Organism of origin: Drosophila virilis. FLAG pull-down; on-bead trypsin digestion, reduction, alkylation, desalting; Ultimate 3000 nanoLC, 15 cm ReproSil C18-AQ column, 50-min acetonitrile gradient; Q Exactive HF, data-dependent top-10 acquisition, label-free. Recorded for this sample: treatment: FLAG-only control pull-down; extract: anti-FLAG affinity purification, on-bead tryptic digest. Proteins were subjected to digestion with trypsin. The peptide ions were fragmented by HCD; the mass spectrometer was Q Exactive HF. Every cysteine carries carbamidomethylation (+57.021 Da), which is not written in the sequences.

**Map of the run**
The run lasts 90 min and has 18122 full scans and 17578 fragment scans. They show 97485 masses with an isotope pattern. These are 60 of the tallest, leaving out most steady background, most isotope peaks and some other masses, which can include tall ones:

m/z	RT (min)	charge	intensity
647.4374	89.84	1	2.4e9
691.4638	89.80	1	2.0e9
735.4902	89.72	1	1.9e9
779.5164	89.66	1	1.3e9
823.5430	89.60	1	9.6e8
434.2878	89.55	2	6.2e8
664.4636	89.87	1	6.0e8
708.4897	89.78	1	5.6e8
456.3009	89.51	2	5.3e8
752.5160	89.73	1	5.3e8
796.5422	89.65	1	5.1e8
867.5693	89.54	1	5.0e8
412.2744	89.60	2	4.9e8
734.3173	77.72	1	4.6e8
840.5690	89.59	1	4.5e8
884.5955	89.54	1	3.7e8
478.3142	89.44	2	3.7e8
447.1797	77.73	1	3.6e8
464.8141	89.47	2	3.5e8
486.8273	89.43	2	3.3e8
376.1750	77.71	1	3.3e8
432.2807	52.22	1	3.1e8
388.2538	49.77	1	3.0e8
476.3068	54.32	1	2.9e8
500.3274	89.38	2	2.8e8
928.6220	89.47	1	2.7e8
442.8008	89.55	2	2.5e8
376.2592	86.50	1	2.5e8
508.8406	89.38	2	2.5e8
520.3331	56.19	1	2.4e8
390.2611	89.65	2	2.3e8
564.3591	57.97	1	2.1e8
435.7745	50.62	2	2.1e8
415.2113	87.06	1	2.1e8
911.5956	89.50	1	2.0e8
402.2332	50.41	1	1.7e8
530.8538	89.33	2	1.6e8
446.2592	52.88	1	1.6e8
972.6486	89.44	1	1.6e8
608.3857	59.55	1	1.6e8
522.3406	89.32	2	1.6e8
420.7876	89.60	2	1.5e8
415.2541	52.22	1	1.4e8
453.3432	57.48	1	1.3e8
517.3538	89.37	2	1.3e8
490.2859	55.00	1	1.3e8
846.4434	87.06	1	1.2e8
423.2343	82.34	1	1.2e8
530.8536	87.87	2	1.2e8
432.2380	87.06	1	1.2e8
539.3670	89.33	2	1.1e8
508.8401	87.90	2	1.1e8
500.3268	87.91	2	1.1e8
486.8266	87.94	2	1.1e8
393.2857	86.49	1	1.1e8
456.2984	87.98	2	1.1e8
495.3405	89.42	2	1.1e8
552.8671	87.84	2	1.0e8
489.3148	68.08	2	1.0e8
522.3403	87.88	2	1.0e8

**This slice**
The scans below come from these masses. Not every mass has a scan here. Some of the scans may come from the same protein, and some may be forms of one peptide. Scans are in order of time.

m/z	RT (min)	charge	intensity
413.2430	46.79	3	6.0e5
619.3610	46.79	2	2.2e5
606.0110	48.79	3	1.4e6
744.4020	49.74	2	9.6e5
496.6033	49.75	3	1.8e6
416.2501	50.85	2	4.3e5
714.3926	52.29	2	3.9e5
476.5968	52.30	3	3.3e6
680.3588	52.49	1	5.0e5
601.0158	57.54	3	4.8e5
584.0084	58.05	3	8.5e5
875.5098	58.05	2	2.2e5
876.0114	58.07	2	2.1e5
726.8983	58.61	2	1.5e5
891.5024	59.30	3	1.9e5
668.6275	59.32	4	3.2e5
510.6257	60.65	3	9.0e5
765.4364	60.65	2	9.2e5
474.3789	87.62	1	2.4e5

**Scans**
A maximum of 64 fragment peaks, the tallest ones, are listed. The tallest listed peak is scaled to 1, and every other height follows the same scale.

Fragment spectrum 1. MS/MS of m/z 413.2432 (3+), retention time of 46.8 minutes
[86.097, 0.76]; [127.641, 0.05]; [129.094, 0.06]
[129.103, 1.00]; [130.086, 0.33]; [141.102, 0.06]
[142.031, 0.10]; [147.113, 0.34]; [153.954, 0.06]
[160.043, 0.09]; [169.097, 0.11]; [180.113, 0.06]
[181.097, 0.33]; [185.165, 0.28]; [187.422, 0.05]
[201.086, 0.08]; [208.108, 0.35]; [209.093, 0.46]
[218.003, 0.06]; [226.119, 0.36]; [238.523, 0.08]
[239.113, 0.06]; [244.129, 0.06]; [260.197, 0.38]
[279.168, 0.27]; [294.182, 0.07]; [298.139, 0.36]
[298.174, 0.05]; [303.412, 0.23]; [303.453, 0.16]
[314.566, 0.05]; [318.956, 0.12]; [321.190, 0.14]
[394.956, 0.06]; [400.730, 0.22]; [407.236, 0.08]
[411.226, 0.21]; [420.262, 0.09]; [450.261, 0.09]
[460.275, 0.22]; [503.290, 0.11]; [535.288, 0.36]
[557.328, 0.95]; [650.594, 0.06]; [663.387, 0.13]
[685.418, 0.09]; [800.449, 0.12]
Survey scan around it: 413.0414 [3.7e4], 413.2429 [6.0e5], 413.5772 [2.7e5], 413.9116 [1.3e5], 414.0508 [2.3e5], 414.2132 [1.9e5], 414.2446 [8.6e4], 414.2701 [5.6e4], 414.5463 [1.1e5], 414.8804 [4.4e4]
Peak annotations: 86.097 (imm(L/I)) | 129.103 (y1-H2O) | 130.086 (y1-NH3) | 141.102 (internal PA-CO) | 147.113 (y1) | 169.097 (internal PA) | 201.086 (internal AE) | 208.108 (b2-H2O) | 209.093 (b2-NH3) | 226.119 (b2) | 244.129 (internal DK) | 260.197 (y2) | 279.168 (y5²⁺) | 298.139 (internal PAE) | 321.190 (b3-H2O) | 400.730 (y7²⁺) | 407.236 (p-H2O³⁺) | 411.226 (internal PAEI) | 420.262 (b4-H2O) | 450.261 (y8²⁺) | 460.275 (y4) | 535.288 (b5-H2O) | 557.328 (y5) | 663.387 (b6-H2O) | 685.418 (y6) | 800.449 (y7)
Likeliest peptide: QPLVDKPAEIK, probability 99%

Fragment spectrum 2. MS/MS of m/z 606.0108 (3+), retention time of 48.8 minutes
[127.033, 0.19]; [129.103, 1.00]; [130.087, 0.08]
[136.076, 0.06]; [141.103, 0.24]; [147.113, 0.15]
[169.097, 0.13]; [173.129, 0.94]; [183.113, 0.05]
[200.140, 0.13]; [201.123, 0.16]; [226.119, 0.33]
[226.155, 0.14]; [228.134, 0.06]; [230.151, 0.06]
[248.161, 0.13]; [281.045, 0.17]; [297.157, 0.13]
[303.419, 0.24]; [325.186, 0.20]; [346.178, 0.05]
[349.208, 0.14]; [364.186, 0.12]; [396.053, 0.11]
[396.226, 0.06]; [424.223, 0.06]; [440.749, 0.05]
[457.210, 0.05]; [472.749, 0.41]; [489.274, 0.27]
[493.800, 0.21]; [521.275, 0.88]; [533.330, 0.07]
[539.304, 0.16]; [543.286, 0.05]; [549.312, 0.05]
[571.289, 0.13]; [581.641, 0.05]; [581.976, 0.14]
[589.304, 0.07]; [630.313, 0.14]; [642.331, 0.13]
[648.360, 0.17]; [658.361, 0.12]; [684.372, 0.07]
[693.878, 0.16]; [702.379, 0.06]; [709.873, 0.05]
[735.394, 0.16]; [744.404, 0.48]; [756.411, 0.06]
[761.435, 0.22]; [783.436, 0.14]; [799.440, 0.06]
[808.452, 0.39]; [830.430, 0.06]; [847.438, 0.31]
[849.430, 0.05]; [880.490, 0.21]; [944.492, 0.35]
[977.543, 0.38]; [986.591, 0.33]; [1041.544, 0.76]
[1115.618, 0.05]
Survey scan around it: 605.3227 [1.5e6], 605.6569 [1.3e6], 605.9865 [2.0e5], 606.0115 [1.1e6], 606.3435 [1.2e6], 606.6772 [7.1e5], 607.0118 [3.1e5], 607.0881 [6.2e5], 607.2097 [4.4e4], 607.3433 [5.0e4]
Peak annotations: 129.103 (y1-H2O) | 130.087 (y1-NH3) | 147.113 (y1) | 173.129 (a2) | 183.113 (b2-H2O) | 201.123 (b2) | 230.151 (y2-H2O) | 248.161 (y2) | 349.208 (y3) | 493.800 (y9²⁺) | 533.330 (y5) | 539.304 (y15³⁺) | 549.312 (y10-H2O²⁺) | 648.360 (y6) | 658.361 (y12²⁺) | 693.878 (y13²⁺) | 735.394 (y14-H2O²⁺) | 744.404 (y14²⁺) | 761.435 (y7) | 799.440 (y15-H2O²⁺) | 808.452 (y15²⁺) | 830.430 (b8) | 986.591 (y9) | 1115.618 (y10)
Likeliest peptide: TVKTAAEEPKLDLATTK, probability 90%

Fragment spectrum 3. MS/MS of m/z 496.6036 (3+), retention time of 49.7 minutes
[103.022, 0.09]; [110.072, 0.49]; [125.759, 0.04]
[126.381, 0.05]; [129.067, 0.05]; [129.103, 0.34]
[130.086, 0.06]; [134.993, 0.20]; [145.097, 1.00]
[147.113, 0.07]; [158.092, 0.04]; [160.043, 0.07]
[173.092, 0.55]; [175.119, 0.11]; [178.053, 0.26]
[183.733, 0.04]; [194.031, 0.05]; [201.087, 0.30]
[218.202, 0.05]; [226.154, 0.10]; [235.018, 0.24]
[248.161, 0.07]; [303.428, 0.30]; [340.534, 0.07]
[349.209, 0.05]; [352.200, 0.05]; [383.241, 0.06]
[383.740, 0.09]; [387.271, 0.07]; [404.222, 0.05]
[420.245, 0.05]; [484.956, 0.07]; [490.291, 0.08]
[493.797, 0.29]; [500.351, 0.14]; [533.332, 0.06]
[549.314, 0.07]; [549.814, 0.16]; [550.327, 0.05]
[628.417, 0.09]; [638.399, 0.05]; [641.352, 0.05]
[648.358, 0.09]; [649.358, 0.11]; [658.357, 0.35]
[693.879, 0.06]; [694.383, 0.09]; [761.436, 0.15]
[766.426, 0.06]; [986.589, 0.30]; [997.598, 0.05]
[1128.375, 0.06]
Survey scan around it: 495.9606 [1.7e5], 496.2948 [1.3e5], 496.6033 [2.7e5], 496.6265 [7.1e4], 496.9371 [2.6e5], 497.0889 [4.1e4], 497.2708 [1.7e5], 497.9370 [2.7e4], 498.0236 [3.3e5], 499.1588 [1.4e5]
Compared with scan 2, the neutral mass is about 328.22 Da lighter. Shared peaks include that scan's y3, y5, y6, y7, y9, y9²⁺, y12²⁺ and y13²⁺.
Peak annotations: 129.103 (y1-H2O) | 130.086 (y1-NH3) | 145.097 (a2) | 147.113 (y1) | 173.092 (b2) | 201.087 (internal AE) | 226.154 (internal PK) | 248.161 (y2) | 349.209 (y3) | 420.245 (y4) | 493.797 (y9²⁺) | 533.332 (y5) | 549.314 (y10-H2O²⁺) | 648.358 (y6) | 649.358 (y12-H2O²⁺) | 658.357 (y12²⁺) | 693.879 (y13²⁺) | 694.383 (y13²⁺ M+1) | 761.436 (y7) | 986.589 (y9)
Likeliest peptide: TAAEEPKLDLATTK, probability 99%

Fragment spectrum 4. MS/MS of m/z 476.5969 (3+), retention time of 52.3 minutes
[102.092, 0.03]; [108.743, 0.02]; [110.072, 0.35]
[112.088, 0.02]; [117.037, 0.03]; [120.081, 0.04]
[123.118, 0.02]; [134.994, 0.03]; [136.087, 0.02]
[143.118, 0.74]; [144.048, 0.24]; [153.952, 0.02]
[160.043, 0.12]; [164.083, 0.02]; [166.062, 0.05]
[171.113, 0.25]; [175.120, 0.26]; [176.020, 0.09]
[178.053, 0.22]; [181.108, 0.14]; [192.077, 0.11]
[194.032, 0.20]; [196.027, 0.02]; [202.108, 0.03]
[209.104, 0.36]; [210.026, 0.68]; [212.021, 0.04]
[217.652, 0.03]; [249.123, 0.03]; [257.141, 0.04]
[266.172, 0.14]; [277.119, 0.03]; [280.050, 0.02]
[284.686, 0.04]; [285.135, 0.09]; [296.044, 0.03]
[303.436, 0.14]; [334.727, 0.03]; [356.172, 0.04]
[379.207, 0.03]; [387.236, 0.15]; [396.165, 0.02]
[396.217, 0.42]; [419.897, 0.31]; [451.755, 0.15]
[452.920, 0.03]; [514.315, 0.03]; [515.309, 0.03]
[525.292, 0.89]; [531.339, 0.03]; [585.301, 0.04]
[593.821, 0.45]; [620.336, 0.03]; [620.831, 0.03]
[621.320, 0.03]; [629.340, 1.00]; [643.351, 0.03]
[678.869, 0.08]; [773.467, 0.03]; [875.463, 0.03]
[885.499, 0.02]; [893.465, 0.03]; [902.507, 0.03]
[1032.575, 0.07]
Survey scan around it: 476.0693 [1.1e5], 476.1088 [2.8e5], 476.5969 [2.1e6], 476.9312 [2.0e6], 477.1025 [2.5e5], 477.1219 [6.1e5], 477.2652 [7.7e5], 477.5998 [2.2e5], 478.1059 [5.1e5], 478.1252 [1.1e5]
Peak annotations: 110.072 (imm(H)) | 112.088 (imm(R-NH3)) | 120.081 (imm(F)) | 143.118 (a2) | 171.113 (b2) | 175.120 (y1) | 181.108 (internal AH-CO) | 209.104 (internal AH) | 249.123 (internal FE-CO) | 257.141 (internal HF-CO) | 266.172 (y4²⁺) | 277.119 (internal FE) | 285.135 (internal HF) | 356.172 (internal AHF) | 379.207 (b4) | 387.236 (y6²⁺) | 396.217 (y9³⁺) | 419.897 (y10³⁺) | 451.755 (y7²⁺) | 452.920 (y11³⁺) | 514.315 (y4-NH3) | 525.292 (y8²⁺) | 531.339 (y4) | 593.821 (y9²⁺) | 620.336 (y10-H2O²⁺) | 620.831 (y10-NH3²⁺) | 629.340 (y10²⁺) | 643.351 (y5-NH3) | 678.869 (y11²⁺) | 773.467 (y6) | 902.507 (y7)
Likeliest peptide: AVAHFELESLRR, probability 99%

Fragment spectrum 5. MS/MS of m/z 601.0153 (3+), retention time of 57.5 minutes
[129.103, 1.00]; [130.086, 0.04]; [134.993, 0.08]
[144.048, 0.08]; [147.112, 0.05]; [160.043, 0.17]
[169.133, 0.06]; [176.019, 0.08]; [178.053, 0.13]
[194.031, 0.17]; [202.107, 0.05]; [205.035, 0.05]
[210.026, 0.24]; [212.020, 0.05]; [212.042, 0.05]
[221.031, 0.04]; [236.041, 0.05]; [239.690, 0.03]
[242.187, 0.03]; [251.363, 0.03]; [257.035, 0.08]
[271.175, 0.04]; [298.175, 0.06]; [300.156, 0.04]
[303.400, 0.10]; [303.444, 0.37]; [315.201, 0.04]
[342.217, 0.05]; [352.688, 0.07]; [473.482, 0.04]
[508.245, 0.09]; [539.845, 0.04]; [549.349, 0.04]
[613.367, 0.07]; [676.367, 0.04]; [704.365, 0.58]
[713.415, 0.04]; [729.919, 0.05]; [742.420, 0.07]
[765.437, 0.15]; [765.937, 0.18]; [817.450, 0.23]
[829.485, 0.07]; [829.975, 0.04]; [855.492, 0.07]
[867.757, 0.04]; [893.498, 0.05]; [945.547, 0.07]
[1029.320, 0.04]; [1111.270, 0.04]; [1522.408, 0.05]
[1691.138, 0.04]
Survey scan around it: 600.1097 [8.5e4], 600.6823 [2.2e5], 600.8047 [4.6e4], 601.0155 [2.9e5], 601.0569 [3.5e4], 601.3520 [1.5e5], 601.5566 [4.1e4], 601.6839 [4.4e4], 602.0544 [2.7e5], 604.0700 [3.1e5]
Peak annotations: 129.103 (y1-H2O) | 130.086 (y1-NH3) | 147.112 (y1) | 271.175 (b3) | 298.175 (internal PVT) | 300.156 (internal GIE) | 342.217 (b4) | 352.688 (y6²⁺) | 508.245 (y4) | 539.845 (b11-H2O²⁺) | 613.367 (b7) | 704.365 (y6) | 729.919 (y13²⁺) | 742.420 (b8) | 765.437 (y14²⁺) | 765.937 (y14²⁺ M+1) | 817.450 (y7) | 829.485 (y15²⁺) | 855.492 (b9) | 945.547 (y8)
Likeliest peptide: AAKATGIELKLPVTMEK with an M+1 precursor, probability 99%

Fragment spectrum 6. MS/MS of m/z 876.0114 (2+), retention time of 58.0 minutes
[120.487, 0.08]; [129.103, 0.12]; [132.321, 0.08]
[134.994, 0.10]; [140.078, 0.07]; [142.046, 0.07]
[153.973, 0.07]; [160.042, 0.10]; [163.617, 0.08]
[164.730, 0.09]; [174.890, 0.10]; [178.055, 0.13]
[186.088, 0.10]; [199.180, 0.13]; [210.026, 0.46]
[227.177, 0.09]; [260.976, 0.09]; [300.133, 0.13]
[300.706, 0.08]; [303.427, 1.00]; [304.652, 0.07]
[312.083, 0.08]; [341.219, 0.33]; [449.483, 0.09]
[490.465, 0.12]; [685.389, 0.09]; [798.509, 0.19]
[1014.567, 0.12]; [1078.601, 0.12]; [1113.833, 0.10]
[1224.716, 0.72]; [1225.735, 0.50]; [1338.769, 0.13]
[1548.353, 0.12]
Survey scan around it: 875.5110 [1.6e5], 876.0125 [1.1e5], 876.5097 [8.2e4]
Peak annotations: 129.103 (y1-H2O) | 199.180 (a2) | 227.177 (b2) | 300.133 (internal NAN) | 341.219 (b3) | 798.509 (y7) | 1014.567 (y9) | 1224.716 (y11) | 1338.769 (y12)
Likeliest peptide: LLNANPISEPLKAELK with an M+1 precursor, probability 90%

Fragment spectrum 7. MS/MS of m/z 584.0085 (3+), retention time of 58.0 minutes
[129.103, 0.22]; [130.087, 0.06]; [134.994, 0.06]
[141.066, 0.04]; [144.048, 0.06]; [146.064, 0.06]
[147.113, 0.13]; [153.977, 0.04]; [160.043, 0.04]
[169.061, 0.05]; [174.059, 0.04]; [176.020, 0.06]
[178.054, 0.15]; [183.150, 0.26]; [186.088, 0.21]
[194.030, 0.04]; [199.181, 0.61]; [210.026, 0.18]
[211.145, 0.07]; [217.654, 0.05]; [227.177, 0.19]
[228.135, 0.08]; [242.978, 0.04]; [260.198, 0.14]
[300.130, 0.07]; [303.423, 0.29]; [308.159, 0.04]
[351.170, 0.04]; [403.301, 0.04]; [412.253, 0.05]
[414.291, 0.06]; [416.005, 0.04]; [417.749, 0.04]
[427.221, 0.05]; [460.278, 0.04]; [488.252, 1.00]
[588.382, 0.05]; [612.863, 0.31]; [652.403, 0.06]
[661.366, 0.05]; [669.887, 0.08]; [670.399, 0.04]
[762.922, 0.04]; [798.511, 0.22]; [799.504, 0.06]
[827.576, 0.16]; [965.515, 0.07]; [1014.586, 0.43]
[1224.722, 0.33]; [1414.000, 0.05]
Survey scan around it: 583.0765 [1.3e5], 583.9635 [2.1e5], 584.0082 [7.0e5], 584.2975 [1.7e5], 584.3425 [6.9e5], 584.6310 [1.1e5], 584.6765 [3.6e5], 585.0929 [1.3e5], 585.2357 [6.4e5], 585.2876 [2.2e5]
Peak annotations: 129.103 (y1-H2O) | 130.087 (y1-NH3) | 147.113 (y1) | 183.150 (internal PI-CO) | 186.088 (internal NA) | 199.181 (a2) | 211.145 (internal PI) | 227.177 (b2) | 228.135 (internal LN) | 260.198 (y2) | 300.130 (internal NAN) | 412.253 (b4) | 427.221 (internal PISE) | 460.278 (y4) | 612.863 (y11²⁺) | 652.403 (internal PLKAEL) | 669.887 (y12²⁺) | 798.511 (y7) | 1014.586 (y9) | 1224.722 (y11)
Likeliest peptide: LLNANPISEPLKAELK, probability 99%

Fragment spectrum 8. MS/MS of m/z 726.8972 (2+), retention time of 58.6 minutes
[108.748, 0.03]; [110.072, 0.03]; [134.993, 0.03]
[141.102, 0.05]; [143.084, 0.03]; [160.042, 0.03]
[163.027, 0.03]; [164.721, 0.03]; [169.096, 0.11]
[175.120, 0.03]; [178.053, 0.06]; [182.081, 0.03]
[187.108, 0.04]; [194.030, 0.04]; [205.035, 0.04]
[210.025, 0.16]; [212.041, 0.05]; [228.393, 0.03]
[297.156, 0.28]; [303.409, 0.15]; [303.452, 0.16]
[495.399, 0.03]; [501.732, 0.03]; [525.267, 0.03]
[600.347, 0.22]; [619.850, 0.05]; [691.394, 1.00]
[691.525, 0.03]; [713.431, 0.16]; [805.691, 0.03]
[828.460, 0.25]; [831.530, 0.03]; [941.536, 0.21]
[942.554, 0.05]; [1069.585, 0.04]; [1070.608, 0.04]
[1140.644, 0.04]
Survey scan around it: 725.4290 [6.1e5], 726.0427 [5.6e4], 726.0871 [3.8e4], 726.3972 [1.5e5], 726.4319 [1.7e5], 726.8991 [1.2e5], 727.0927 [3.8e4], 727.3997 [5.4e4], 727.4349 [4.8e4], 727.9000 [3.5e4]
Peak annotations: 175.120 (y1) | 187.108 (a2) | 297.156 (internal PAQ) | 525.267 (internal PAQID) | 600.347 (y5) | 713.431 (y6) | 828.460 (y7) | 941.536 (y8) | 1069.585 (y9) | 1140.644 (y10)
Likeliest peptide: DVPAQIDLPVTQR with an M+1 precursor, probability 99%

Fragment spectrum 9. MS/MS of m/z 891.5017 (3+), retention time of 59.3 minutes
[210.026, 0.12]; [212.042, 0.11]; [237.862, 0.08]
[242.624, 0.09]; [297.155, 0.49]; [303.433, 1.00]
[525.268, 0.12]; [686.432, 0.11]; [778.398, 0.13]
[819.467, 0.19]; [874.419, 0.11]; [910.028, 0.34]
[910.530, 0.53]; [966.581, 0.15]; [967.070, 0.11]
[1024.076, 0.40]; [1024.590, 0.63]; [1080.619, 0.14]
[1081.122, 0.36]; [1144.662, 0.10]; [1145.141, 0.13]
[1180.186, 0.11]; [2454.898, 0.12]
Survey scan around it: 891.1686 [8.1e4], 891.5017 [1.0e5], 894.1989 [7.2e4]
Peak annotations: 297.155 (internal PAQ) | 525.268 (internal PAQID) | 819.467 (y22³⁺) | 910.028 (y16²⁺) | 910.530 (y16²⁺ M+1) | 966.581 (y17²⁺) | 1024.076 (y18²⁺) | 1080.619 (y19²⁺) | 1081.122 (y19²⁺ M+1) | 1144.662 (y20²⁺) | 1180.186 (y21²⁺)
Likeliest peptide: DVPAQIDLPVTQRQPLVDKPAEIK with an M+2 precursor, probability 90%

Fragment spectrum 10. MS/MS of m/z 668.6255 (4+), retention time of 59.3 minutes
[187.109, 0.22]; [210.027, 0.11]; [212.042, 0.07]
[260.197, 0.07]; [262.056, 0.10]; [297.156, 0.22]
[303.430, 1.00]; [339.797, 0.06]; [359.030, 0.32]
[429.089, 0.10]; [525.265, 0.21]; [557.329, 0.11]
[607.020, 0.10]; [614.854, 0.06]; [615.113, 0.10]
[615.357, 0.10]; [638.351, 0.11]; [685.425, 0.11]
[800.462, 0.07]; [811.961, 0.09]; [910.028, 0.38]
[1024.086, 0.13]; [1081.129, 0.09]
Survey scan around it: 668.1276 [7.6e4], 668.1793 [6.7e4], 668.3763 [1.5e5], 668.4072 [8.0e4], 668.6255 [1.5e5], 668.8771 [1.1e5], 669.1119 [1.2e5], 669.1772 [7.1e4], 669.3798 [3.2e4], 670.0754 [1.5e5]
Peak annotations: 187.109 (a2) | 260.197 (y2) | 297.156 (internal PAQ) | 525.265 (internal PAQID) | 557.329 (y5) | 607.020 (y16³⁺) | 614.854 (y22⁴⁺) | 638.351 (internal PAQIDL) | 685.425 (y6) | 811.961 (y14²⁺) | 910.028 (y16²⁺) | 1024.086 (y18²⁺)
Likeliest peptide: DVPAQIDLPVTQRQPLVDKPAEIK with an M+1 precursor, probability 85%

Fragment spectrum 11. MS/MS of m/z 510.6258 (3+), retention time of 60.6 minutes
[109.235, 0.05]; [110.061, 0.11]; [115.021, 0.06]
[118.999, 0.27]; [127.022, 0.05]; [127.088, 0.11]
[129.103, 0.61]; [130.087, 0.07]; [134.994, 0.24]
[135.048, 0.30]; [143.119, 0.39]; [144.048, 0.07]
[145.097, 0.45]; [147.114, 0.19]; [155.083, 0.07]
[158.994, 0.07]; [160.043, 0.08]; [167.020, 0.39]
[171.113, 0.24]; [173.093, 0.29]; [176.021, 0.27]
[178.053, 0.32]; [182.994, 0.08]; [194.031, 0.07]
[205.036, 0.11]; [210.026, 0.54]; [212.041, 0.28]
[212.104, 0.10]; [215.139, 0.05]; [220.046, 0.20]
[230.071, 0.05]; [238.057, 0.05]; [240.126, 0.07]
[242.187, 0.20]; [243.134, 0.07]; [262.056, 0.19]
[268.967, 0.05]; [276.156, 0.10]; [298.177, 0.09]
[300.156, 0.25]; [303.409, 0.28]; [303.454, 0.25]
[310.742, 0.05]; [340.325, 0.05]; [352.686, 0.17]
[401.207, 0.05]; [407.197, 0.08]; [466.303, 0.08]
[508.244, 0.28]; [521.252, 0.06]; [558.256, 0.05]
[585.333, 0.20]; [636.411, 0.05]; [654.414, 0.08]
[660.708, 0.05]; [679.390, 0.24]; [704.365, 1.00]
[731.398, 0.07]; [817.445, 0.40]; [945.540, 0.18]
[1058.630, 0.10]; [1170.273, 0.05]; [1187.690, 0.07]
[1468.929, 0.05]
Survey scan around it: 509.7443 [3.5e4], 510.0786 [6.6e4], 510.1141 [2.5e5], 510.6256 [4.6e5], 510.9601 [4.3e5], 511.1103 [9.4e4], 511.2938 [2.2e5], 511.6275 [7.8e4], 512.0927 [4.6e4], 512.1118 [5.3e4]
Peak annotations: 129.103 (y1-H2O) | 130.087 (y1-NH3) | 145.097 (a2) | 147.114 (y1) | 155.083 (b2-H2O) | 173.093 (b2) | 212.104 (b3-H2O) | 276.156 (y2) | 298.177 (internal PVT) | 300.156 (internal GIE) | 352.686 (y6²⁺) | 407.197 (y3) | 508.244 (y4) | 558.256 (internal PVTME) | 679.390 (y12²⁺) | 704.365 (y6) | 817.445 (y7) | 945.540 (y8) | 1058.630 (y9)
Likeliest peptide: ATGIELKLPVTMEK, probability 99%

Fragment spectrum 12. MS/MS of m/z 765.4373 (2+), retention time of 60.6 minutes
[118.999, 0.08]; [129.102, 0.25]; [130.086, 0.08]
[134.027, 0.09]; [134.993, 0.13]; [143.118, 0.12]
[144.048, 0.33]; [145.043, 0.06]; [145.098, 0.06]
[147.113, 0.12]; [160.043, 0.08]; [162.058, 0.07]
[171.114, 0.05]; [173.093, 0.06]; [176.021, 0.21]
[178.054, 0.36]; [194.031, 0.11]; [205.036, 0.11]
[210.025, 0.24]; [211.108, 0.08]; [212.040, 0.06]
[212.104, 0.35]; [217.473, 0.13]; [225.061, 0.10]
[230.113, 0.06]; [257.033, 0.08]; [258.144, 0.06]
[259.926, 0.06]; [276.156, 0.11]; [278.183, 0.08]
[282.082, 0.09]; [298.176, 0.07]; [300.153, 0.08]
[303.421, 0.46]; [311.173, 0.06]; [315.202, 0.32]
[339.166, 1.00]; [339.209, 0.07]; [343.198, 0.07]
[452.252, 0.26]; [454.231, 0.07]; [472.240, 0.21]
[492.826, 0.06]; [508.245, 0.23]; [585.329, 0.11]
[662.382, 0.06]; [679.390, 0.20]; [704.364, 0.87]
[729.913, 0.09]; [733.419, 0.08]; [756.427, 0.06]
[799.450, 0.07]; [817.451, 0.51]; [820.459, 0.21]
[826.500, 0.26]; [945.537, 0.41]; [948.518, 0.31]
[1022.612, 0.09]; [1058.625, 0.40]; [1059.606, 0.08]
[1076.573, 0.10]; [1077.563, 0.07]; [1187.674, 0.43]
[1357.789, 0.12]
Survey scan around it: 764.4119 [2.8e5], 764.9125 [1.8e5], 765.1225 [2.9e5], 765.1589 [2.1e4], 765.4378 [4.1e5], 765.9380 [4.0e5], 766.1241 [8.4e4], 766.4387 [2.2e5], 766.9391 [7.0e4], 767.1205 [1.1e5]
The same neutral mass as scan 11, in a different charge state and at about the same time. The peaks in common include that scan's y1, y2, y4, y6, y7, y8, y9 and y12²⁺.
Peak annotations: 129.102 (y1-H2O) | 130.086 (y1-NH3) | 143.118 (internal GI-CO) | 145.098 (a2) | 147.113 (y1) | 171.114 (internal GI) | 173.093 (b2) | 212.104 (b3-H2O) | 230.113 (b3) | 258.144 (y2-H2O) | 276.156 (y2) | 298.176 (internal PVT) | 300.153 (internal GIE) | 315.202 (a4) | 343.198 (b4) | 454.231 (b5-H2O) | 472.240 (b5) | 508.245 (y4) | 585.329 (b6) | 679.390 (y12²⁺) | 704.364 (y6) | 729.913 (y13²⁺) | 756.427 (p-H2O²⁺) | 799.450 (y7-H2O) | 817.451 (y7) | 826.500 (b8) | 945.537 (y8) | 1022.612 (b10) | 1058.625 (y9) | 1187.674 (y10) | 1357.789 (y12)
Likeliest peptide: ATGIELKLPVTMEK, probability 99%

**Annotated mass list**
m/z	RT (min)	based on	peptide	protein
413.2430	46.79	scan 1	QPLVDKPAEIK	[histone H3]-lysine(36) N-trimethyltransferase (B4LGJ8)
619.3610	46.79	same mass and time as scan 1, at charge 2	QPLVDKPAEIK	[histone H3]-lysine(36) N-trimethyltransferase (B4LGJ8)
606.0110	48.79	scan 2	TVKTAAEEPKLDLATTK	[histone H3]-lysine(36) N-trimethyltransferase (B4LGJ8)
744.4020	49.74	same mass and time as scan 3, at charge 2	TAAEEPKLDLATTK	[histone H3]-lysine(36) N-trimethyltransferase (B4LGJ8)
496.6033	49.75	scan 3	TAAEEPKLDLATTK	[histone H3]-lysine(36) N-trimethyltransferase (B4LGJ8)
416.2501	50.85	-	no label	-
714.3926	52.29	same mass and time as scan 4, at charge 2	AVAHFELESLRR	[histone H3]-lysine(36) N-trimethyltransferase (B4LGJ8)
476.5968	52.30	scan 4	AVAHFELESLRR	[histone H3]-lysine(36) N-trimethyltransferase (B4LGJ8)
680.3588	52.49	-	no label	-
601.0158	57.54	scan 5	AAKATGIELKLPVTMEK with an M+1 precursor	[histone H3]-lysine(36) N-trimethyltransferase (B4LGJ8)
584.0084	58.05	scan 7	LLNANPISEPLKAELK	[histone H3]-lysine(36) N-trimethyltransferase (B4LGJ8)
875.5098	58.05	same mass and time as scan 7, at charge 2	LLNANPISEPLKAELK	[histone H3]-lysine(36) N-trimethyltransferase (B4LGJ8)
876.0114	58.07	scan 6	LLNANPISEPLKAELK with an M+1 precursor	[histone H3]-lysine(36) N-trimethyltransferase (B4LGJ8)
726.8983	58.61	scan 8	DVPAQIDLPVTQR with an M+1 precursor	[histone H3]-lysine(36) N-trimethyltransferase (B4LGJ8)
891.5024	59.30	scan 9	DVPAQIDLPVTQRQPLVDKPAEIK with an M+2 precursor	[histone H3]-lysine(36) N-trimethyltransferase (B4LGJ8)
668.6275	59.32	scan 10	DVPAQIDLPVTQRQPLVDKPAEIK with an M+1 precursor	[histone H3]-lysine(36) N-trimethyltransferase (B4LGJ8)
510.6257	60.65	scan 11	ATGIELKLPVTMEK	[histone H3]-lysine(36) N-trimethyltransferase (B4LGJ8)
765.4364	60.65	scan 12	ATGIELKLPVTMEK	[histone H3]-lysine(36) N-trimethyltransferase (B4LGJ8)
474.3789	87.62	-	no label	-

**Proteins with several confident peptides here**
- Scans 1, 2, 3, 4, 5, 6, 7, 8, 9, 10, 11 and 12: 9 peptides of [histone H3]-lysine(36) N-trimethyltransferase (Dvir\GJ13235, B4LGJ8). These scans cover residues 530-574, 597-620 and 658-674 of its 2005 residues.